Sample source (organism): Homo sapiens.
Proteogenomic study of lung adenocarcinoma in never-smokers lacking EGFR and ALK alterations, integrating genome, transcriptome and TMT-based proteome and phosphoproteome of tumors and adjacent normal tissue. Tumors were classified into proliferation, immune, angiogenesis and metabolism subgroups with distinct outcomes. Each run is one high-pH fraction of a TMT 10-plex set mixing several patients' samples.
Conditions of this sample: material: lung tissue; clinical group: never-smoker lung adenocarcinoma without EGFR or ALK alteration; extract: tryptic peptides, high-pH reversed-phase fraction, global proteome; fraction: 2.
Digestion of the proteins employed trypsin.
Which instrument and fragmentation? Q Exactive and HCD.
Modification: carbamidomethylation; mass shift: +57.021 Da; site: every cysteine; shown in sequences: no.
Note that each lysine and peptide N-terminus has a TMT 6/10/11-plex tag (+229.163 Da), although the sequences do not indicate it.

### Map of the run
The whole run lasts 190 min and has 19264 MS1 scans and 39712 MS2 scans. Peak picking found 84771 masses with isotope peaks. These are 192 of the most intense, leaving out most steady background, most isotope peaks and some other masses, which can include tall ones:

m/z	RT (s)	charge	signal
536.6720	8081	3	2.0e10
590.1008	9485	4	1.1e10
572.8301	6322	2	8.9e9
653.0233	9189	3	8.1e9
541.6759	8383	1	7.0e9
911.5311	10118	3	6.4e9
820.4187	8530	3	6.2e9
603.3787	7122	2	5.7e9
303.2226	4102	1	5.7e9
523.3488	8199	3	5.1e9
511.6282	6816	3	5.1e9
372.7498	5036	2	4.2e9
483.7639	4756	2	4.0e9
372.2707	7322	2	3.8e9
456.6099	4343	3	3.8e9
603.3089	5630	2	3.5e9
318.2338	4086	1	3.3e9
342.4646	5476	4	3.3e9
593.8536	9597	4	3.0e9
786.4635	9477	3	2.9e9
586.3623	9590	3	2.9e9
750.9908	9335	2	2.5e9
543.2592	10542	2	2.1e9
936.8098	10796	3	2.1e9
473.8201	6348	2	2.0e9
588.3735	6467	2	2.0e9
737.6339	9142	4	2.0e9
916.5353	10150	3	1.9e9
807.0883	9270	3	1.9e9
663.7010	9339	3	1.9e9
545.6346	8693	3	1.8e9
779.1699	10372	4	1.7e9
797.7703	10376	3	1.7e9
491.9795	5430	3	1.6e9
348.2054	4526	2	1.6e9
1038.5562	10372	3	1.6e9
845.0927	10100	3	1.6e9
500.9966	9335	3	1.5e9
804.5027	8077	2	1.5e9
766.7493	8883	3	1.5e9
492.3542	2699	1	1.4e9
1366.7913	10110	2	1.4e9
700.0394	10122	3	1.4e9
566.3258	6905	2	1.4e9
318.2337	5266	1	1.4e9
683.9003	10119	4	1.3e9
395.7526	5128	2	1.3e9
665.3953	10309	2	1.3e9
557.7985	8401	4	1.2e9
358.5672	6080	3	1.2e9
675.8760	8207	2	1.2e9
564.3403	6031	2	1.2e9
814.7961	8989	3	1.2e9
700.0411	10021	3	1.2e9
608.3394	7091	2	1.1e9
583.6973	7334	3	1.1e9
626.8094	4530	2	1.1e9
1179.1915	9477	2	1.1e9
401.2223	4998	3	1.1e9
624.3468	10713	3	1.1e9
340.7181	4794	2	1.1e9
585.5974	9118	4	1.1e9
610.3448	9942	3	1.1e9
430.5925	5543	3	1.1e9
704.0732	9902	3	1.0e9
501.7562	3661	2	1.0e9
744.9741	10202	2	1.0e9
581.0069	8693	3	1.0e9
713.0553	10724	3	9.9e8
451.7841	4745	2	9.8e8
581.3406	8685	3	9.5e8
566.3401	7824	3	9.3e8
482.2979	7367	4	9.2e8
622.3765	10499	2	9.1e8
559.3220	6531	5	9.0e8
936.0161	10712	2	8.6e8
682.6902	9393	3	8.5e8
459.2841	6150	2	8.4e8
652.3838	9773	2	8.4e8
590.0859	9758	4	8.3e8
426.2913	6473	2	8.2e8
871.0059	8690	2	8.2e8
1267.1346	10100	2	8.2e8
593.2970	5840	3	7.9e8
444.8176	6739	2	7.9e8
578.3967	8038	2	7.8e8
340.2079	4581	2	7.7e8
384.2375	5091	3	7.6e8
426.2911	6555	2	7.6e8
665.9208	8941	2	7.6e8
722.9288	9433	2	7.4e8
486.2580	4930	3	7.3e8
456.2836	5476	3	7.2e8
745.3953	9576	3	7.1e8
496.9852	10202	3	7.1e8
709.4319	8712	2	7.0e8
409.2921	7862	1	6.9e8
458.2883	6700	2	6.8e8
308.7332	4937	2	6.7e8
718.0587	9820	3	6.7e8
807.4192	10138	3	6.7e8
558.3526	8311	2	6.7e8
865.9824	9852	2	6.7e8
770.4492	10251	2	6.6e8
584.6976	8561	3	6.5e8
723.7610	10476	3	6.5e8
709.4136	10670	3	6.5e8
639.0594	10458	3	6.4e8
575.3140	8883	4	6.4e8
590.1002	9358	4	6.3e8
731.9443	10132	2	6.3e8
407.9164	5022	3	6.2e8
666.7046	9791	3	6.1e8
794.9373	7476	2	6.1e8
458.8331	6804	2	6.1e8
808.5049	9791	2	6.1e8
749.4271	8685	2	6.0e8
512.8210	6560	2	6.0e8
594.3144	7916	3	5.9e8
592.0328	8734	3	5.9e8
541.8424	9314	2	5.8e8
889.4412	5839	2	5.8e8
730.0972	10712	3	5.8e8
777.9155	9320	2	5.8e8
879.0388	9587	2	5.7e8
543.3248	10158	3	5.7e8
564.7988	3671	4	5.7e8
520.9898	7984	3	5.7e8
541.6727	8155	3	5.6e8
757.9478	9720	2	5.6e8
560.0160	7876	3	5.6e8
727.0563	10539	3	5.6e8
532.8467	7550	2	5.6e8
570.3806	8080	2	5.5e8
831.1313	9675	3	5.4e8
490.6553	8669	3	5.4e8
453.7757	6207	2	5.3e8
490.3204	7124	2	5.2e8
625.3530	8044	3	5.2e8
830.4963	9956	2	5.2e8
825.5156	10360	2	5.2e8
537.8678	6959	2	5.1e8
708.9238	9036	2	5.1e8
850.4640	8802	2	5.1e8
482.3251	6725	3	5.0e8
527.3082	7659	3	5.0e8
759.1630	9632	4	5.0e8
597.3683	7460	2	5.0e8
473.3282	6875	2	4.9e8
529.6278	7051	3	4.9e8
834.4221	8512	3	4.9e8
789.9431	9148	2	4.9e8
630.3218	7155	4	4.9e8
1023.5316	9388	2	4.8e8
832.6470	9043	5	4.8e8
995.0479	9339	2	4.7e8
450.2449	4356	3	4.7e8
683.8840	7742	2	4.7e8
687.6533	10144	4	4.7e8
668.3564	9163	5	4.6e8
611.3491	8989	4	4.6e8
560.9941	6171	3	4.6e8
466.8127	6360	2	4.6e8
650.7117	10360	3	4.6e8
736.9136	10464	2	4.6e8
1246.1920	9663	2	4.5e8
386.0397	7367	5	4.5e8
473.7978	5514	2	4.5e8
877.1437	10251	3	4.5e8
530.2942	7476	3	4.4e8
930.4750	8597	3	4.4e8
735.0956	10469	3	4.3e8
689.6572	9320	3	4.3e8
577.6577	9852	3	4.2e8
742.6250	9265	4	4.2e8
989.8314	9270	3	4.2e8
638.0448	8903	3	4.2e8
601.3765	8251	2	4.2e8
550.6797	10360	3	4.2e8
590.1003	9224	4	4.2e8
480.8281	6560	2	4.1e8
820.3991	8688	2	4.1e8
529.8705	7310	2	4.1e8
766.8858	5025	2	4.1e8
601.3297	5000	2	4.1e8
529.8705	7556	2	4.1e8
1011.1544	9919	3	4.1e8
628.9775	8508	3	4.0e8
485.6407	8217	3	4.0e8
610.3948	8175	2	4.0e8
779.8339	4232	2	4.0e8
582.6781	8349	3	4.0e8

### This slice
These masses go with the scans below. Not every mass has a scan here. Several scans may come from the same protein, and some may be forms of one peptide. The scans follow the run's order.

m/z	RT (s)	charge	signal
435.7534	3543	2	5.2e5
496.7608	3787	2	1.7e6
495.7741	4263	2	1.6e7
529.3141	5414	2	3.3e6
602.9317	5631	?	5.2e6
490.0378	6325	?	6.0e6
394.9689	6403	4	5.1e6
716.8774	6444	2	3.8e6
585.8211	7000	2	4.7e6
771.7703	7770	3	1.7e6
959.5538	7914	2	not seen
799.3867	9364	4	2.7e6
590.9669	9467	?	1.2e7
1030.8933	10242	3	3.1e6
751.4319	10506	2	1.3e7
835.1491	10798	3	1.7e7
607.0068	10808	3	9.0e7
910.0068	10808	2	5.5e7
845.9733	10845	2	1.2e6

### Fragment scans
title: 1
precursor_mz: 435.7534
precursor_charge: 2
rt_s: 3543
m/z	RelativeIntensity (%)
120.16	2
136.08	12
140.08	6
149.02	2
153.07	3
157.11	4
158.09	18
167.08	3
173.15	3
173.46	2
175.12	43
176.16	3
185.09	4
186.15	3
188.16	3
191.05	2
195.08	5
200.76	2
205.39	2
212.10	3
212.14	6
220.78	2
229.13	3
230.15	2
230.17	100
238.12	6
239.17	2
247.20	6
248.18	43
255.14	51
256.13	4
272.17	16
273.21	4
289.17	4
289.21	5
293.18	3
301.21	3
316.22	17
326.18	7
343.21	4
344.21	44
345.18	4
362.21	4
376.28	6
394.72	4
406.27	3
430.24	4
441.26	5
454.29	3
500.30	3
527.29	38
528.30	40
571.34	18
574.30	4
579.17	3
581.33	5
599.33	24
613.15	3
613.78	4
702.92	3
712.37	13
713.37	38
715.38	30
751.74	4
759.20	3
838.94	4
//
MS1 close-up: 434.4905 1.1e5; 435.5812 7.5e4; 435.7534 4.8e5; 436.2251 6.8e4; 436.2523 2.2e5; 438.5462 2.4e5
Assignment: GGPSAPR
Chance of being right: 0.95
From: PILR alpha-associated neural protein (PIANP, Q8IYJ0)
Marked peaks:
230.17: cleaved tag
255.14: y2-NH3
344.21: b2
175.12: y1
528.30: b4
527.29: y5
599.33: b5
158.09: y1-NH3
571.34: a5
316.22: a2
272.17: y2
326.18: y3-NH3
238.12: PSA-H2O internal
441.26: b3
581.33: b5-H2O
256.13: PSA internal
185.09: PS internal
430.24: y4
157.11: y1-H2O
343.21: y3
167.08: PS-H2O internal
500.30: a4

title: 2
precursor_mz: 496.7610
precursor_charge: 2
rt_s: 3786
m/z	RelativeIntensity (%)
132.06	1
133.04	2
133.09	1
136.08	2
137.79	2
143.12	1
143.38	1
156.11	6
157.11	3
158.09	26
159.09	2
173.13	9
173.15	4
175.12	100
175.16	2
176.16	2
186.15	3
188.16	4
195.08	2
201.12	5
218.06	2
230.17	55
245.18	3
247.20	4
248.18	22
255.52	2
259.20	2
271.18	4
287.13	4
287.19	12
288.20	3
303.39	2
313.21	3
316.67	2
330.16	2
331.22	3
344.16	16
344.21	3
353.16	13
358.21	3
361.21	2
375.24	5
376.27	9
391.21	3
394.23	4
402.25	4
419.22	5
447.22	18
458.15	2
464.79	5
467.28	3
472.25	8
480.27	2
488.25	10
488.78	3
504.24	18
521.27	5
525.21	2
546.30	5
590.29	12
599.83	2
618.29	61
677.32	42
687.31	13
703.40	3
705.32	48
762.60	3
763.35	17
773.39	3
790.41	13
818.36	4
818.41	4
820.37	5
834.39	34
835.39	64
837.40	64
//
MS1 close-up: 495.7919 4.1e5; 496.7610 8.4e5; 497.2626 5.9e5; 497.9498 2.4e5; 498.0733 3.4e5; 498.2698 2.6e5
Assignment: GCGNSLR
Chance of being right: 0.99
From: Prelamin-A/C (LMNA, P02545)
Marked peaks:
175.12: y1
618.29: b4
230.17: cleaved tag
705.32: b5
677.32: a5
158.09: y1-NH3
447.22: b2
504.24: b3
687.31: b5-H2O
790.41: a6
287.19: b1
590.29: a4
488.25: precursor-NH3++
173.13: SL-CO internal
472.25: y4-NH3
546.30: y5
375.24: y3
419.22: a2
201.12: SL internal
271.18: y2-NH3
818.41: b6
288.20: y2
358.21: y3-NH3
157.11: y1-H2O
259.20: a1
133.04: C(cam) immonium
218.06: CG internal

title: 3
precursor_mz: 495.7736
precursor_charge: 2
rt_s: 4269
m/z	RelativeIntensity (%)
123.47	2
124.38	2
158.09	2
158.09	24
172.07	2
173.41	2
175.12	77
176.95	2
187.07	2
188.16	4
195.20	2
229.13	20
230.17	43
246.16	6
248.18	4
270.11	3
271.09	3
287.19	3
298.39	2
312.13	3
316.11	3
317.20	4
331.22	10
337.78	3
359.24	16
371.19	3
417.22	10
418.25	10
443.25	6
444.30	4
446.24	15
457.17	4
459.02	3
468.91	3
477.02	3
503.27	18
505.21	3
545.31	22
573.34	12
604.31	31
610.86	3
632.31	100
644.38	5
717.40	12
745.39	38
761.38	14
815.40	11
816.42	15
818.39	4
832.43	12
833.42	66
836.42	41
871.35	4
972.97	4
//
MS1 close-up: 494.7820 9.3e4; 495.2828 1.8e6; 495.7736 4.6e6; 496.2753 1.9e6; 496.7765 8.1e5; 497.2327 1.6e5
Assignment: SEGEIAR
Chance of being right: 0.98
From: Rab GDP dissociation inhibitor beta (GDI2, P50395)
Marked peaks:
632.31: b4
175.12: y1
230.17: cleaved tag
745.39: b5
604.31: a4
158.09: y1-NH3
545.31: y5
229.13: y2-NH3
503.27: b3
359.24: y3
446.24: b2
816.42: b6
717.40: a5
418.25: a2
246.16: y2
317.20: b1
371.19: GEIA internal
316.11: EGE internal
187.07: EG internal

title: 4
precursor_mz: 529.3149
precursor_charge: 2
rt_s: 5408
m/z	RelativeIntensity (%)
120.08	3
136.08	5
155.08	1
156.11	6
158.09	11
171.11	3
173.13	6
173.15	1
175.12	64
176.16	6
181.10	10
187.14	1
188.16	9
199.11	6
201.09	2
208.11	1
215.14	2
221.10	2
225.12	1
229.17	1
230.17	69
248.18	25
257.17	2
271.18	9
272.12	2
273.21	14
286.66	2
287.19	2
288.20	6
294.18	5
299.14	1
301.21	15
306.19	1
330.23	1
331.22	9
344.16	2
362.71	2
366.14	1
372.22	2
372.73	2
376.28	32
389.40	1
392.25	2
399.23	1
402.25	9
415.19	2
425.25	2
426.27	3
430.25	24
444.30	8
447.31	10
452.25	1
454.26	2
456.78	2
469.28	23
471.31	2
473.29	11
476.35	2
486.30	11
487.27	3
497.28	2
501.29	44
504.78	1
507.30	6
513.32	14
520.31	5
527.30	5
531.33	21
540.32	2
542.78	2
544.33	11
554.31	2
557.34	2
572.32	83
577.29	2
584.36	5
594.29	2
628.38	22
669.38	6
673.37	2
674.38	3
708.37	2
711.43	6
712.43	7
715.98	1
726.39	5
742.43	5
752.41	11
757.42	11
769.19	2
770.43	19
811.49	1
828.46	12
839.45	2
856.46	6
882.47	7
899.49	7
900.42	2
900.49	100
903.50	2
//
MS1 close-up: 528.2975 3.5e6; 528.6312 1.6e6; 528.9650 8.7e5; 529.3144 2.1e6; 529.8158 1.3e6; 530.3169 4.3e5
Assignment: AEAAPTLR
Chance of being right: 0.99
From: Protein disulfide-isomerase A2 (PDIA2, Q13087)
Marked peaks:
572.32: b4
230.17: cleaved tag
175.12: y1
501.29: b3
430.25: b2
469.28: y4-NH3
628.38: y6
770.43: b6
301.21: b1
273.21: a1
486.30: y4
757.42: y7
473.29: a3
752.41: b6-H2O
158.09: y1-NH3
544.33: a4
181.10: PT-H2O internal
402.25: a2
271.18: y2-NH3
199.11: PT internal
669.38: b5
288.20: y2
742.43: a6
520.31: precursor-H2O++
171.11: PT-CO internal
557.34: y5
372.22: y3-NH3
272.12: EAA internal
201.09: EA internal
540.32: y5-NH3
215.14: TL internal
554.31: b4-H2O
187.14: TL-CO internal

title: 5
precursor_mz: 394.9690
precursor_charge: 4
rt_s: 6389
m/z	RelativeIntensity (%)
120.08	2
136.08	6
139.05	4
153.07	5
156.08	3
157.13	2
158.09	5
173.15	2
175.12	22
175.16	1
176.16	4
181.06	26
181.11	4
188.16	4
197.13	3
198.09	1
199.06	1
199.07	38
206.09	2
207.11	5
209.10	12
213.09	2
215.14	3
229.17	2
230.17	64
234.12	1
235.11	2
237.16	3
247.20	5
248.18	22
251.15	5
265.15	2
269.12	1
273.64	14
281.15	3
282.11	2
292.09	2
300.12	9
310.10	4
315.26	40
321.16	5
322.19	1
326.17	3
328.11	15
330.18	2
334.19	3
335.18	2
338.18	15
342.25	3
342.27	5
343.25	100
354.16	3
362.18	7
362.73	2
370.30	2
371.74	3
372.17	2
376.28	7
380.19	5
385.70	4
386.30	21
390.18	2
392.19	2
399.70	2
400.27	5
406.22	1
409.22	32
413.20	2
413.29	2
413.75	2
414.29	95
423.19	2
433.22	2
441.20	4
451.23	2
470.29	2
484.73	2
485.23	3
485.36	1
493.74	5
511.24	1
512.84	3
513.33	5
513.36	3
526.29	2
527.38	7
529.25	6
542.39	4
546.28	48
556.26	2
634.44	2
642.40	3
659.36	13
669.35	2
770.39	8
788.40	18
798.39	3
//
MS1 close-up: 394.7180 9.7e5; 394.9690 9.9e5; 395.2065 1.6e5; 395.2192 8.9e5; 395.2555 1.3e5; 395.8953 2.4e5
Assignment: LALDM(ox)EIHAYR
Chance of being right: 0.90
From: Prelamin-A/C (LMNA, P02545)
Marked peaks:
343.25: b1
414.29: b2
230.17: cleaved tag
546.28: y4
315.26: a1
409.22: y3
175.12: y1
386.30: a2
788.40: y6
338.18: y2
273.64: y4++
659.36: y5
209.10: HA internal
770.39: y6-H2O
362.18: EIH-H2O internal
527.38: b3
529.25: y4-NH3
136.08: Y immonium
380.19: EIH internal
158.09: y1-NH3
321.16: y2-NH3
207.11: AY-CO internal
251.15: IH internal
385.70: y6-H2O++
181.11: HA-CO internal
642.40: b4
330.18: y5++
235.11: AY internal
451.23: EIHA internal
372.17: HAY internal
526.29: precursor+++
392.19: y3-NH3
322.19: IHA internal

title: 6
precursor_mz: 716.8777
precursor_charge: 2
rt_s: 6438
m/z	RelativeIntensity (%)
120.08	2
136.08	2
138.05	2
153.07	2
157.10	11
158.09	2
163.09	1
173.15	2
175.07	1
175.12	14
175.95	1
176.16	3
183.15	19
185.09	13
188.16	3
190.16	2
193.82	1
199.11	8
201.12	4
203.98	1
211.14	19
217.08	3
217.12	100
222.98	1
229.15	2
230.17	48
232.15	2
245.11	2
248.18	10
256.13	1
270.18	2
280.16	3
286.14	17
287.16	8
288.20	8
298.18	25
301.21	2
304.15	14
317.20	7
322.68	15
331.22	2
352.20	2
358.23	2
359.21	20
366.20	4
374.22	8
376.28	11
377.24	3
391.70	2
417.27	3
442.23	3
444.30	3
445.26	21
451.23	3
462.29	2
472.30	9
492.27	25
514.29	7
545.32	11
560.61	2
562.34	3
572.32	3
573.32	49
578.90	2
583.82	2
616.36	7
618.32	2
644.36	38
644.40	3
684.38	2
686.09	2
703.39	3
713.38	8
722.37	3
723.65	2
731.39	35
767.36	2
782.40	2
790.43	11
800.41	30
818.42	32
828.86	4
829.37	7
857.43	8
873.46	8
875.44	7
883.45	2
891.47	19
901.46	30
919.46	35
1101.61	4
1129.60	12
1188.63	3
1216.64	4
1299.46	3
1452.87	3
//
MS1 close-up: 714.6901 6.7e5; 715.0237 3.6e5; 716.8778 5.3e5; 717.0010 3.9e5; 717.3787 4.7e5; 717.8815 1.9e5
Assignment: SGAQASSTPLSPT
Chance of being right: 0.99
From: Prelamin-A/C (LMNA, P02545)
Marked peaks:
217.12: y2
573.32: b4
230.17: cleaved tag
644.36: b5
919.46: b8
731.39: b6
818.42: b7
901.46: b8-H2O
800.41: b7-H2O
298.18: PLS internal
445.26: b3
183.15: PL-CO internal
891.47: a8
211.14: PL internal
286.14: y3-H2O
304.15: y3
185.09: SP internal
1129.60: b10
790.43: a7
157.10: SP-CO internal
545.32: a4
374.22: b2
713.38: b6-H2O
199.11: y2-H2O
616.36: a5
317.20: b1
514.29: y5
1101.61: a10
1216.64: b11
201.12: LS internal
417.27: a3
280.16: PLS-H2O internal
703.39: a6
175.07: SS internal

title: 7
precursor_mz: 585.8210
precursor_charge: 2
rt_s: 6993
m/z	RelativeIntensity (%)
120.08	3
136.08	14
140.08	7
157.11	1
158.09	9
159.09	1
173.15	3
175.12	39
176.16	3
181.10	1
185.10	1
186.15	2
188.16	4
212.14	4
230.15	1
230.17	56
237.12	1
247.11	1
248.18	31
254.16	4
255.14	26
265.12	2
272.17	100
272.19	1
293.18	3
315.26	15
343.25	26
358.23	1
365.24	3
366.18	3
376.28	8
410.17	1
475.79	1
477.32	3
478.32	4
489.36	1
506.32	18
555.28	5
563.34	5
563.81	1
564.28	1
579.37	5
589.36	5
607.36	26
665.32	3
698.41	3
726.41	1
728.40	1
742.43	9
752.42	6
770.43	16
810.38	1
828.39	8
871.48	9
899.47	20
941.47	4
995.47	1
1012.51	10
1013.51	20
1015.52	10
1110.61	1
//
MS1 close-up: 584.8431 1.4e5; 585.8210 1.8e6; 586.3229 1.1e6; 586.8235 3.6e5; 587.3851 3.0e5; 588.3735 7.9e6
Assignment: LYTYEPR
Chance of being right: 0.99
From: Anterior gradient protein 3 (AGR3, Q8TD06)
Marked peaks:
272.17: y2
230.17: cleaved tag
175.12: y1
607.36: b3
343.25: b1
255.14: y2-NH3
899.47: b5
506.32: b2
770.43: b4
315.26: a1
136.08: Y immonium
742.43: a4
158.09: y1-NH3
871.48: a5
828.39: y6
752.42: b4-H2O
589.36: b3-H2O
579.37: a3
254.16: y2-H2O
478.32: a2
665.32: y5
265.12: YT internal
237.12: YT-CO internal
247.11: YT-H2O internal
564.28: y4
157.11: y1-H2O
810.38: y6-H2O

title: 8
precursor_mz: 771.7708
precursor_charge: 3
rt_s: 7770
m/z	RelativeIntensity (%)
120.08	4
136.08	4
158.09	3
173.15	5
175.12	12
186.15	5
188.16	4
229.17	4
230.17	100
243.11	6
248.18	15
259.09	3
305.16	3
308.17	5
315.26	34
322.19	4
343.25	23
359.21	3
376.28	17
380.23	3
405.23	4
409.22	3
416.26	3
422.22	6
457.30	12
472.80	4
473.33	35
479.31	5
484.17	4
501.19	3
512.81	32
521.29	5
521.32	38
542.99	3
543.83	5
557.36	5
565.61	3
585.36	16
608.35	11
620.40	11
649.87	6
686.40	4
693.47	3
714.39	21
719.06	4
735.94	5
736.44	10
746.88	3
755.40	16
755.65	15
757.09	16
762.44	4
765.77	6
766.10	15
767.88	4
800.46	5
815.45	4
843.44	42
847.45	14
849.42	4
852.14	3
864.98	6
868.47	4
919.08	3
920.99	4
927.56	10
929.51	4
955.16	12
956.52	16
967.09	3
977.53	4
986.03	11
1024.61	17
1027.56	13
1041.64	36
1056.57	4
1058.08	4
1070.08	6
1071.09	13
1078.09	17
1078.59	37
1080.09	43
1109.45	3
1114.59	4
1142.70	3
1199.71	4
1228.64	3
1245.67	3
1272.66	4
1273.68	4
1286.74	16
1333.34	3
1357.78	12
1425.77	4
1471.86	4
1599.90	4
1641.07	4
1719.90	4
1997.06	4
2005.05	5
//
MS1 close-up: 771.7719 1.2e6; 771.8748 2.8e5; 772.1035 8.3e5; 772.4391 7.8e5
Assignment: INQEELASGTPPARFPK
Chance of being right: 0.99
From: FYN-binding protein 1 (FYB1, O15117)
Marked peaks:
230.17: cleaved tag
843.44: b5
521.32: y7++
1041.64: y7
473.33: y2
315.26: a1
512.81: y7-NH3++
343.25: b1
714.39: b4
1024.61: y7-NH3
376.28: y1
585.36: b3
1286.74: y10
956.52: b6
766.10: precursor-NH3+++
847.45: b14++
1027.56: b7
457.30: b2
1357.78: y11
620.40: y3
986.03: y16++
927.56: y6-NH3
765.77: precursor-H2O+++
243.11: NQ internal
864.98: y14++
735.94: y12++
800.46: y13++
557.36: a3
1199.71: y9
977.53: y16-NH3++
1114.59: b8
120.08: F immonium
472.80: y6++
815.45: a5
1272.66: b10
1599.90: y13
686.40: a4
920.99: b15++
1142.70: y8
501.19: NQEE internal
259.09: EE internal

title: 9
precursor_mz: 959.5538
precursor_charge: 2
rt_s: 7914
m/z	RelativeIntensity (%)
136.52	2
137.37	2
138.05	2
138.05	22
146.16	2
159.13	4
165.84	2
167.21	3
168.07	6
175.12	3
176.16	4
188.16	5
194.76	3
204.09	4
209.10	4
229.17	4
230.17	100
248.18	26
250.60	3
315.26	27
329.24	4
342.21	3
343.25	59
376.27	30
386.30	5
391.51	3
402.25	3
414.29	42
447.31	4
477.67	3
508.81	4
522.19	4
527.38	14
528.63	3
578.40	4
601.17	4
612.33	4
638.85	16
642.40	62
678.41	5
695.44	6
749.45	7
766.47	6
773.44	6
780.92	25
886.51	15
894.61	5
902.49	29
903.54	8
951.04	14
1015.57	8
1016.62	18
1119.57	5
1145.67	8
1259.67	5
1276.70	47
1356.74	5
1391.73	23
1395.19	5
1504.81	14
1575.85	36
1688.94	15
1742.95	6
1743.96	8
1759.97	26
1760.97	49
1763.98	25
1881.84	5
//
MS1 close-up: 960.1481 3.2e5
Relative to scan 5, this peptide measures about 341.25 Da heavier. Shared peaks include that scan's b1, b2, b3 and b4.
Assignment: LALDMEIHAYRK
Chance of being right: 0.99
From: Prelamin-A/C (LMNA, P02545)
Marked peaks:
230.17: cleaved tag
642.40: b4
343.25: b1
1276.70: y8
414.29: b2
1575.85: y11
376.27: y1
902.49: b6
315.26: a1
1391.73: y9
1016.62: y6
638.85: y8++
886.51: y5-NH3
951.04: precursor-NH3++
527.38: b3
1504.81: y10
903.54: y5
1145.67: y7
1015.57: b7
749.45: y4-NH3
766.47: y4
695.44: y3
773.44: b5
1259.67: y8-NH3
678.41: y3-NH3
386.30: a2
612.33: b9++
508.81: y6++
209.10: HA internal

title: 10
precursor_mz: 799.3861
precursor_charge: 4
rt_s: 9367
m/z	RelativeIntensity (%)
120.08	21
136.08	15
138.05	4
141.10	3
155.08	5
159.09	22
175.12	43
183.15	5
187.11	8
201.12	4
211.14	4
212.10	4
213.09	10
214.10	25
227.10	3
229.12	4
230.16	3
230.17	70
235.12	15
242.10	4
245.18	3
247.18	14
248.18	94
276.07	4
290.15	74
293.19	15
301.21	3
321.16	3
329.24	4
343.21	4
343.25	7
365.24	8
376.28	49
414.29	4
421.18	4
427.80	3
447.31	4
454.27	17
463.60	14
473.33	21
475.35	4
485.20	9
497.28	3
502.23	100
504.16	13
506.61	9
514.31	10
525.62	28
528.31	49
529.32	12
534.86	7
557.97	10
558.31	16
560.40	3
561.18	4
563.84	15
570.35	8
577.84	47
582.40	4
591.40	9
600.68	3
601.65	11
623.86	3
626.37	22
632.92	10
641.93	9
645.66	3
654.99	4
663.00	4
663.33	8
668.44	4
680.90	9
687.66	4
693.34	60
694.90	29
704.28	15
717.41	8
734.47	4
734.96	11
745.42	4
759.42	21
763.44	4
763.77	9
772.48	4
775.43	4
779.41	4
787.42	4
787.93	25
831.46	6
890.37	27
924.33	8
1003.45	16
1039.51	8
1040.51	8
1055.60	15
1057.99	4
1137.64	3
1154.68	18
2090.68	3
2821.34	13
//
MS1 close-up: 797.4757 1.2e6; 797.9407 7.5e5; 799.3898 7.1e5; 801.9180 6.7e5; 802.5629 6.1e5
Assignment: ALDRLQEVPHEGPMCDLLWSDPDDR selected as M+1
Chance of being right: 0.99
From: Serine/threonine-protein phosphatase 2A catalytic subunit alpha isoform (PPP2CA, P67775) (or a close relative)
Marked peaks:
502.23: y4
290.15: y2
230.17: cleaved tag
693.34: b16+++
528.31: b7++
577.84: b8++
175.12: y1
694.90: b10++
525.62: b12+++
890.37: y7
787.93: b12++
159.09: W immonium
626.37: b9++
759.42: b11++
1154.68: b8
558.31: b13+++ M+1
1003.45: y8
1055.60: b7
235.12: PH internal
704.28: y6
463.60: b10+++
504.16: PMCD internal
529.32: b3
601.65: b14+++
557.97: b13+++
213.09: DP internal
485.20: y4-NH3
506.61: b11+++
1039.51: b16++
155.08: GP internal
276.07: CD internal
421.18: PHEG internal
201.12: LD-CO internal
343.21: b4++
779.41: b12-NH3++
654.99: b15+++
414.29: b2
229.12: LD internal
1137.64: b8-NH3
301.21: b1

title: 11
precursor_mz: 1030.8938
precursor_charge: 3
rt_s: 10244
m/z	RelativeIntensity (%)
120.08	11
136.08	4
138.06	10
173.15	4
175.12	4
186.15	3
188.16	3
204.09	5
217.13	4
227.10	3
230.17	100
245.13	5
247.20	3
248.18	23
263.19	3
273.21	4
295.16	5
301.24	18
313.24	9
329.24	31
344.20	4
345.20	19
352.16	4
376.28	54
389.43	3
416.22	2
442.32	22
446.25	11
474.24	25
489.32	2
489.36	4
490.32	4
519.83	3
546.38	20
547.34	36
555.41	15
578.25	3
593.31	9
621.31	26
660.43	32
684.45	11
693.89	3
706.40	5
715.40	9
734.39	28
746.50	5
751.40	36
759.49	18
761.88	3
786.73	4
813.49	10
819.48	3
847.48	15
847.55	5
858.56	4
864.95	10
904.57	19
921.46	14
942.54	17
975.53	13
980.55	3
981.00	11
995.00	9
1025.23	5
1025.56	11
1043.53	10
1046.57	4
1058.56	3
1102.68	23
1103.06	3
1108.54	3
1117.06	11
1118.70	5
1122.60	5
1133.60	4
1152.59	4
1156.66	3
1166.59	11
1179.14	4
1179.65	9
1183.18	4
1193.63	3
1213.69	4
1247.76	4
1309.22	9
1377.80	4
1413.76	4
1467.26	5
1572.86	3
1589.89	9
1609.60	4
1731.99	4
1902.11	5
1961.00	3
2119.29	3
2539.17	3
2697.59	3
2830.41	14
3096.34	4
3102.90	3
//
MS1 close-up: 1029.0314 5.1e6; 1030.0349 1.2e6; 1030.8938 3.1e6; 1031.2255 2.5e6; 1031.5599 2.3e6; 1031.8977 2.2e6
Assignment: DEFLIQASPRDPENFPFVVLGNK
Chance of being right: 0.99
From: Ras-related protein Rab-7a (RAB7A, P51149)
Marked peaks:
230.17: cleaved tag
376.28: y1
547.34: y3
751.40: b11++
660.43: y4
734.39: b4
621.31: b3
474.24: b2
1102.68: y8
345.20: b1
759.49: y5
847.48: b5
921.46: b14++
975.53: b6
446.25: a2
1166.59: b18++
1025.56: precursor-NH3+++ M+1
1117.06: b17++
120.08: F immonium
1043.53: b16++
1179.65: y19++ M+1
1589.89: y12
593.31: a3
995.00: b15++
1309.22: y21++
245.13: FP internal
1025.23: precursor-NH3+++
1122.60: y18++
706.40: a4
1133.60: b8
858.56: y6
217.13: FP-CO internal
344.20: PFV internal
1179.14: y19++
490.32: y2
1046.57: b7
693.89: b10++
1572.86: y12-NH3
1108.54: b17-NH3++
1058.56: y17++
819.48: a5
227.10: PE internal

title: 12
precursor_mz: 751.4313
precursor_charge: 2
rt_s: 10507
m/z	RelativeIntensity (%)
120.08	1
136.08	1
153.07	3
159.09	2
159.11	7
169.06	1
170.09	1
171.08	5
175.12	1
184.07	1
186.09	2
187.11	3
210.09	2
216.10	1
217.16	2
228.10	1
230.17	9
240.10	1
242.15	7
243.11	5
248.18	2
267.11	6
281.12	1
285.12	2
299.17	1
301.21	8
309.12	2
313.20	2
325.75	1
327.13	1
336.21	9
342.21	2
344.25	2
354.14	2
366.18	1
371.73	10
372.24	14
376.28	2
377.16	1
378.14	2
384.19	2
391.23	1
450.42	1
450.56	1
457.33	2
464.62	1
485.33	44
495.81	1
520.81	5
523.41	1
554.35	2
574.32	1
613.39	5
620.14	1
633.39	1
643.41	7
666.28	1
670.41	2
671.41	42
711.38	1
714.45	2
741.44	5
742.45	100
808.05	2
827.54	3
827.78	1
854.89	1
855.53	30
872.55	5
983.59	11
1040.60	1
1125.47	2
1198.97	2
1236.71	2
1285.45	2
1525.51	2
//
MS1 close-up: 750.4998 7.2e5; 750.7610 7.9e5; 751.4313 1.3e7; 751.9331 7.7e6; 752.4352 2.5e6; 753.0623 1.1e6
Assignment: AALWALQGGTSVV
Chance of being right: 0.99
From: Delta-1-pyrroline-5-carboxylate synthase (ALDH18A1, P54886)
Marked peaks:
742.45: b5
485.33: b3
671.41: b4
855.53: b6
372.24: b2
983.59: b7
230.17: cleaved tag
301.21: b1
159.11: SV-CO internal
643.41: a4
242.15: LQ internal
243.11: QGG internal
187.11: SV internal
827.54: a6
457.33: a3
714.45: a5
159.09: W immonium
217.16: y2
186.09: QG internal
344.25: a2
299.17: LQG internal
1040.60: b8
216.10: GGT internal

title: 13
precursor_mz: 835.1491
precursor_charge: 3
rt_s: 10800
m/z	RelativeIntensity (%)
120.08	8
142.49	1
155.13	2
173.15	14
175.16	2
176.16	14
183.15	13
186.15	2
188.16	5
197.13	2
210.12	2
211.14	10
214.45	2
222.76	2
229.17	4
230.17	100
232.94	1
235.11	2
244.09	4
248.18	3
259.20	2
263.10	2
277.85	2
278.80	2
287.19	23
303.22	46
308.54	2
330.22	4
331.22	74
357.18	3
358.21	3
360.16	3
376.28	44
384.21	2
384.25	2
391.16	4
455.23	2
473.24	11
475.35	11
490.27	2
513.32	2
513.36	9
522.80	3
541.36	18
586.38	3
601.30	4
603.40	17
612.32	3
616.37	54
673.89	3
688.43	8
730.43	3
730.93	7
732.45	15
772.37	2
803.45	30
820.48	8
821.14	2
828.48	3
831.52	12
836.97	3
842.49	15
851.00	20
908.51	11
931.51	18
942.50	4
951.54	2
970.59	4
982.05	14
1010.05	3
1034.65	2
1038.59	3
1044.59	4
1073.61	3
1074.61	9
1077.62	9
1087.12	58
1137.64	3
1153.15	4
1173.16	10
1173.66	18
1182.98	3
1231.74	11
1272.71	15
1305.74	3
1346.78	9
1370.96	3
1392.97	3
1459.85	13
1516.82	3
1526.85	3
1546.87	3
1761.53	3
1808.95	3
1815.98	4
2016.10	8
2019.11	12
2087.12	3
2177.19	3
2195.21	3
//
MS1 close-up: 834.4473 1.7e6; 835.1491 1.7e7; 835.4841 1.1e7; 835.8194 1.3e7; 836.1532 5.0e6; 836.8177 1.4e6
Assignment: TPLFDQIIDMLRVEQVK
Chance of being right: 0.99
From: Delta-1-pyrroline-5-carboxylate synthase (ALDH18A1, P54886)
Marked peaks:
230.17: cleaved tag
331.22: b1
1087.12: y16++
616.37: y8++
303.22: a1
376.28: y1
803.45: b5
851.00: y12++
931.51: b6
541.36: b3
603.40: y3
1272.71: b9
732.45: y4
842.49: y12-NH3++
982.05: y14++
183.15: PL-CO internal
1459.85: y10
831.52: y5
1231.74: y8
908.51: y13++
473.24: PLFD internal
475.35: y2
211.14: PL internal
1346.78: y9
513.36: a3
120.08: F immonium
688.43: b4
1044.59: b7
244.09: DQ internal
601.30: PLFDQ internal
970.59: y6-NH3
391.16: FDQ internal
358.21: y4-NH3++
730.43: y10++
357.18: DQI internal
360.16: IDM internal
1038.59: y15++
586.38: y3-NH3
673.89: y9++
836.97: b12++
1516.82: b11
263.10: FD internal
235.11: FD-CO internal

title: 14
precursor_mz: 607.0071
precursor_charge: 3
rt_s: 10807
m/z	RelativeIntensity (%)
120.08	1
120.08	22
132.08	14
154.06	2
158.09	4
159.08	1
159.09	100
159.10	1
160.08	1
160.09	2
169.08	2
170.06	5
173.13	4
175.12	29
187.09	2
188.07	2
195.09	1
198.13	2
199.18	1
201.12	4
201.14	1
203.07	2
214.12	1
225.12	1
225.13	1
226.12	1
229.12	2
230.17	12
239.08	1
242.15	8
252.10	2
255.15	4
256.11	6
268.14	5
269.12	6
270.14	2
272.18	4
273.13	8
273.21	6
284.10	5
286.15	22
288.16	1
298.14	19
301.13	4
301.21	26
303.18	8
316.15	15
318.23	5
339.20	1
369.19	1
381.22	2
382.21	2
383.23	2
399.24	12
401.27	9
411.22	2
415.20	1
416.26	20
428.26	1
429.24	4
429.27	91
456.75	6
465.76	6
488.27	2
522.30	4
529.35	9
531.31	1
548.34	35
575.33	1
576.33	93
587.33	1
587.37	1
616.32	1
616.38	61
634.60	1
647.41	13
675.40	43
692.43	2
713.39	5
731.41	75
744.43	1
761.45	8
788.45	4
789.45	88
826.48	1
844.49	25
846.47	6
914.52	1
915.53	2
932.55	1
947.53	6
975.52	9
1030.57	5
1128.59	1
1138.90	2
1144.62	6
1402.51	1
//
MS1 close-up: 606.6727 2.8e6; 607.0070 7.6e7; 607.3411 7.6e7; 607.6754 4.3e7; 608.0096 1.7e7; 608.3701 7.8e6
Assignment: AQFVNWIDSIIQR
Chance of being right: 0.99
From: Neutrophil elastase (ELANE, P08246)
Marked peaks:
159.09: W immonium
576.33: b3
429.27: b2
789.45: b5
731.41: y6
616.38: y5
675.40: b4
548.34: a3
175.12: y1
301.21: b1
844.49: y7
120.08: F immonium
286.15: y2-NH3
416.26: y3
298.14: IDS-H2O internal
316.15: IDS internal
647.41: a4
399.24: y3-NH3
230.17: cleaved tag
529.35: y4
401.27: a2
975.52: b6
761.45: a5
303.18: y2
273.13: NW-CO internal
242.15: IQ internal
947.53: a6
1144.62: y9
273.21: a1
713.39: y6-H2O
1030.57: y8
429.24: IDSI internal
173.13: SI-CO internal
158.09: y1-NH3
301.13: NW internal
201.12: SI internal
229.12: ID internal
203.07: DS internal
214.12: VN internal
415.20: WID internal
826.48: y7-H2O

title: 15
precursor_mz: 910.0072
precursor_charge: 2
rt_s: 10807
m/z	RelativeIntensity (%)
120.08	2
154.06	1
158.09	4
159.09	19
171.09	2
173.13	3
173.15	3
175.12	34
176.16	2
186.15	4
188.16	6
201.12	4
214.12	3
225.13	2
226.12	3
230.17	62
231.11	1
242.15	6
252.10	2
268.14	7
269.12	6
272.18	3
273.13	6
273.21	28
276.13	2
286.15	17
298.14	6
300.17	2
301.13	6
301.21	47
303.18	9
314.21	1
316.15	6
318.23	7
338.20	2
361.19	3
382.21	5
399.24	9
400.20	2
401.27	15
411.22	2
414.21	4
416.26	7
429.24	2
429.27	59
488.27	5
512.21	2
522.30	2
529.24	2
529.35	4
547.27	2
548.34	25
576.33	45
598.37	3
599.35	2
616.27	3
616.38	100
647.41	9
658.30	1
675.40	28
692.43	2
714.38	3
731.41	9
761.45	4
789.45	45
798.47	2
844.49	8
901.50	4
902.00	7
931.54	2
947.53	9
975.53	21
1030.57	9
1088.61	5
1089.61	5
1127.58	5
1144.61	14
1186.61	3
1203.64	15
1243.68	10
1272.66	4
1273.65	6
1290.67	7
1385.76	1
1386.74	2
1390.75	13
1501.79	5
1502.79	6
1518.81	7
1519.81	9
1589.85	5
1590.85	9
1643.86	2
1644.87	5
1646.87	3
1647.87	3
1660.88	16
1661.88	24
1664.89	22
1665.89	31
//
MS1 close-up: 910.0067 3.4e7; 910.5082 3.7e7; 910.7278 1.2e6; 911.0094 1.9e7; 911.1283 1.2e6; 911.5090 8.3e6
Same neutral mass as scan 14, in a different charge state and at about the same time. Shared peaks include scan 14's y2, y3, y4, y5, y6, y7, y8 and y9.
Assignment: AQFVNWIDSIIQR
Chance of being right: 0.99
From: Neutrophil elastase (ELANE, P08246)
Marked peaks:
616.38: y5
230.17: cleaved tag
429.27: b2
301.21: b1
789.45: b5
576.33: b3
175.12: y1
675.40: b4
273.21: a1
548.34: a3
975.53: b6
159.09: W immonium
286.15: y2-NH3
401.27: a2
1203.64: b8
1144.61: y9
1390.75: y11
1243.68: y10
947.53: a6
1030.57: y8
399.24: y3-NH3
647.41: a4
303.18: y2
731.41: y6
1519.81: y12 M+1
844.49: y7
1290.67: b9
416.26: y3
902.00: precursor-NH3++ M+1
1518.81: y12
242.15: IQ internal
1273.65: b9-H2O M+1
298.14: IDS-H2O internal
301.13: NW internal
1502.79: y12-NH3 M+1
316.15: IDS internal
273.13: NW-CO internal
1089.61: b7 M+1
1501.79: y12-NH3
1127.58: y9-NH3
1088.61: b7
901.50: precursor-NH3++
1272.66: b9-H2O
761.45: a5
158.09: y1-NH3
201.12: SI internal
529.35: y4
414.21: NWI internal
173.13: SI-CO internal
1186.61: b8-NH3
598.37: y5-H2O
214.12: VN internal
714.38: y6-NH3
272.18: WI-CO internal
361.19: FVN internal
429.24: IDSI internal
599.35: y5-NH3
529.24: NWID internal
120.08: F immonium
547.27: FVNW internal
300.17: WI internal
276.13: QF internal
400.20: VNW internal
1386.74: b10-NH3
314.21: SII internal

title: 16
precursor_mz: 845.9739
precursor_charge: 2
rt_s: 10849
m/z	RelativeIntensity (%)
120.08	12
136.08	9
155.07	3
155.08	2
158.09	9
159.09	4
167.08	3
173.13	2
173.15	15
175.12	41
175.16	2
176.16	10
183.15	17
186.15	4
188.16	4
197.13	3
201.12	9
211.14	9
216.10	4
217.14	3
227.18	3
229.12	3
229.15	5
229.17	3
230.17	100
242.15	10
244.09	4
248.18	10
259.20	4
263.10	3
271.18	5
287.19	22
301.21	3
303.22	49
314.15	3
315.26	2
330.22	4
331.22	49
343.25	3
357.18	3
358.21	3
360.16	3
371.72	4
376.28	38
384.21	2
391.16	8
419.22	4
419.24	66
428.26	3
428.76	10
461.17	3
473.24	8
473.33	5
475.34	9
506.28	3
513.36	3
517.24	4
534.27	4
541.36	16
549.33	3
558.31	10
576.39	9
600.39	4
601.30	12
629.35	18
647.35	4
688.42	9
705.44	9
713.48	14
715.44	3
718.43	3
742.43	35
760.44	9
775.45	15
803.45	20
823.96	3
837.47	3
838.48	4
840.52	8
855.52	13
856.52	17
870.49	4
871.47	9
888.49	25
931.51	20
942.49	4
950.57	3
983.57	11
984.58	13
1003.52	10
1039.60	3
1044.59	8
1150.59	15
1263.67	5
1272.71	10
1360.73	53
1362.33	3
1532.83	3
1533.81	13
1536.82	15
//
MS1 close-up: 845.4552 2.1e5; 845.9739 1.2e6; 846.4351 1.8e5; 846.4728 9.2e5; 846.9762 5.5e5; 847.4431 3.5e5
Relative to scan 13, this peptide measures about 812.49 Da lighter. The peaks in common include that scan's b1, b3, b4, b5, b6, b7 and b9. Moved by the same mass: that scan's y8 to 419.24 (y3 here), y10 to 647.35 (y5 here).
Assignment: TPLFDQIIDMLR
Chance of being right: 0.99
From: Delta-1-pyrroline-5-carboxylate synthase (ALDH18A1, P54886)
Marked peaks:
230.17: cleaved tag
419.24: y3
1360.73: y11
303.22: a1
331.22: b1
175.12: y1
742.43: y6-H2O
888.49: y7
931.51: b6
803.45: b5
629.35: y5-H2O
183.15: PL-CO internal
541.36: b3
1150.59: y9
775.45: a5
601.30: PLFDQ internal
120.08: F immonium
1003.52: y8
1272.71: b9
242.15: QI internal
688.42: b4
201.12: ID-CO internal
158.09: y1-NH3
760.44: y6
871.47: y7-NH3
211.14: PL internal
391.16: FDQ internal
473.24: PLFD internal
1044.59: b7
271.18: y2-NH3
1263.67: y10
534.27: y4
244.09: DQ internal
517.24: y4-NH3
216.10: DQ-CO internal
647.35: y5
371.72: y6-H2O++
870.49: y7-H2O
357.18: DQI internal
229.12: ID internal
263.10: FD internal
227.18: II internal
360.16: IDM internal
358.21: PLF internal
513.36: a3

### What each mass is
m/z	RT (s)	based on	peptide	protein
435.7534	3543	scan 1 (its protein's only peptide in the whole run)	GGPSAPR	PIANP (rests on one peptide)
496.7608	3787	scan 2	GCGNSLR	LMNA
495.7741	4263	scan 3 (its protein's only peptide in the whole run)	SEGEIAR	GDI2 (rests on one peptide)
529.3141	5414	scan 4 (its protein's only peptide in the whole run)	AEAAPTLR	PDIA2 (rests on one peptide)
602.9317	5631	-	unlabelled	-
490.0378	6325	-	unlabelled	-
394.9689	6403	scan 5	LALDM(ox)EIHAYR	LMNA
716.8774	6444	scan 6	SGAQASSTPLSPT	LMNA
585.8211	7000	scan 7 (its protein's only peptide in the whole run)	LYTYEPR	AGR3 (rests on one peptide)
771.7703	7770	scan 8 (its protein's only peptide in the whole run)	INQEELASGTPPARFPK	FYB1 (rests on one peptide)
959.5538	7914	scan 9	LALDMEIHAYRK	LMNA
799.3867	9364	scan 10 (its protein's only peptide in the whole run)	ALDRLQEVPHEGPMCDLLWSDPDDR selected as M+1	PPP2CA (or a close relative) (rests on one peptide)
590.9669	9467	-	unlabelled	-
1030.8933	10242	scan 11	DEFLIQASPRDPENFPFVVLGNK	RAB7A
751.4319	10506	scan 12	AALWALQGGTSVV	ALDH18A1
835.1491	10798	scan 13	TPLFDQIIDMLRVEQVK	ALDH18A1
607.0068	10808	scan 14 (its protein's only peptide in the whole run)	AQFVNWIDSIIQR	ELANE (rests on one peptide)
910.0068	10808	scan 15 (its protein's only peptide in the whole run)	AQFVNWIDSIIQR	ELANE (rests on one peptide)
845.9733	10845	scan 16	TPLFDQIIDMLR	ALDH18A1

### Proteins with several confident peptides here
- Scans 2, 5, 6 and 9: 4 peptides of Prelamin-A/C (LMNA, P02545). These scans cover residues 12-24, 367-378 and 521-527 of its 664 residues.
- Scans 12, 13 and 16: 3 peptides of Delta-1-pyrroline-5-carboxylate synthase (ALDH18A1, P54886). These scans cover residues 314-326 and 627-643 of its 795 residues.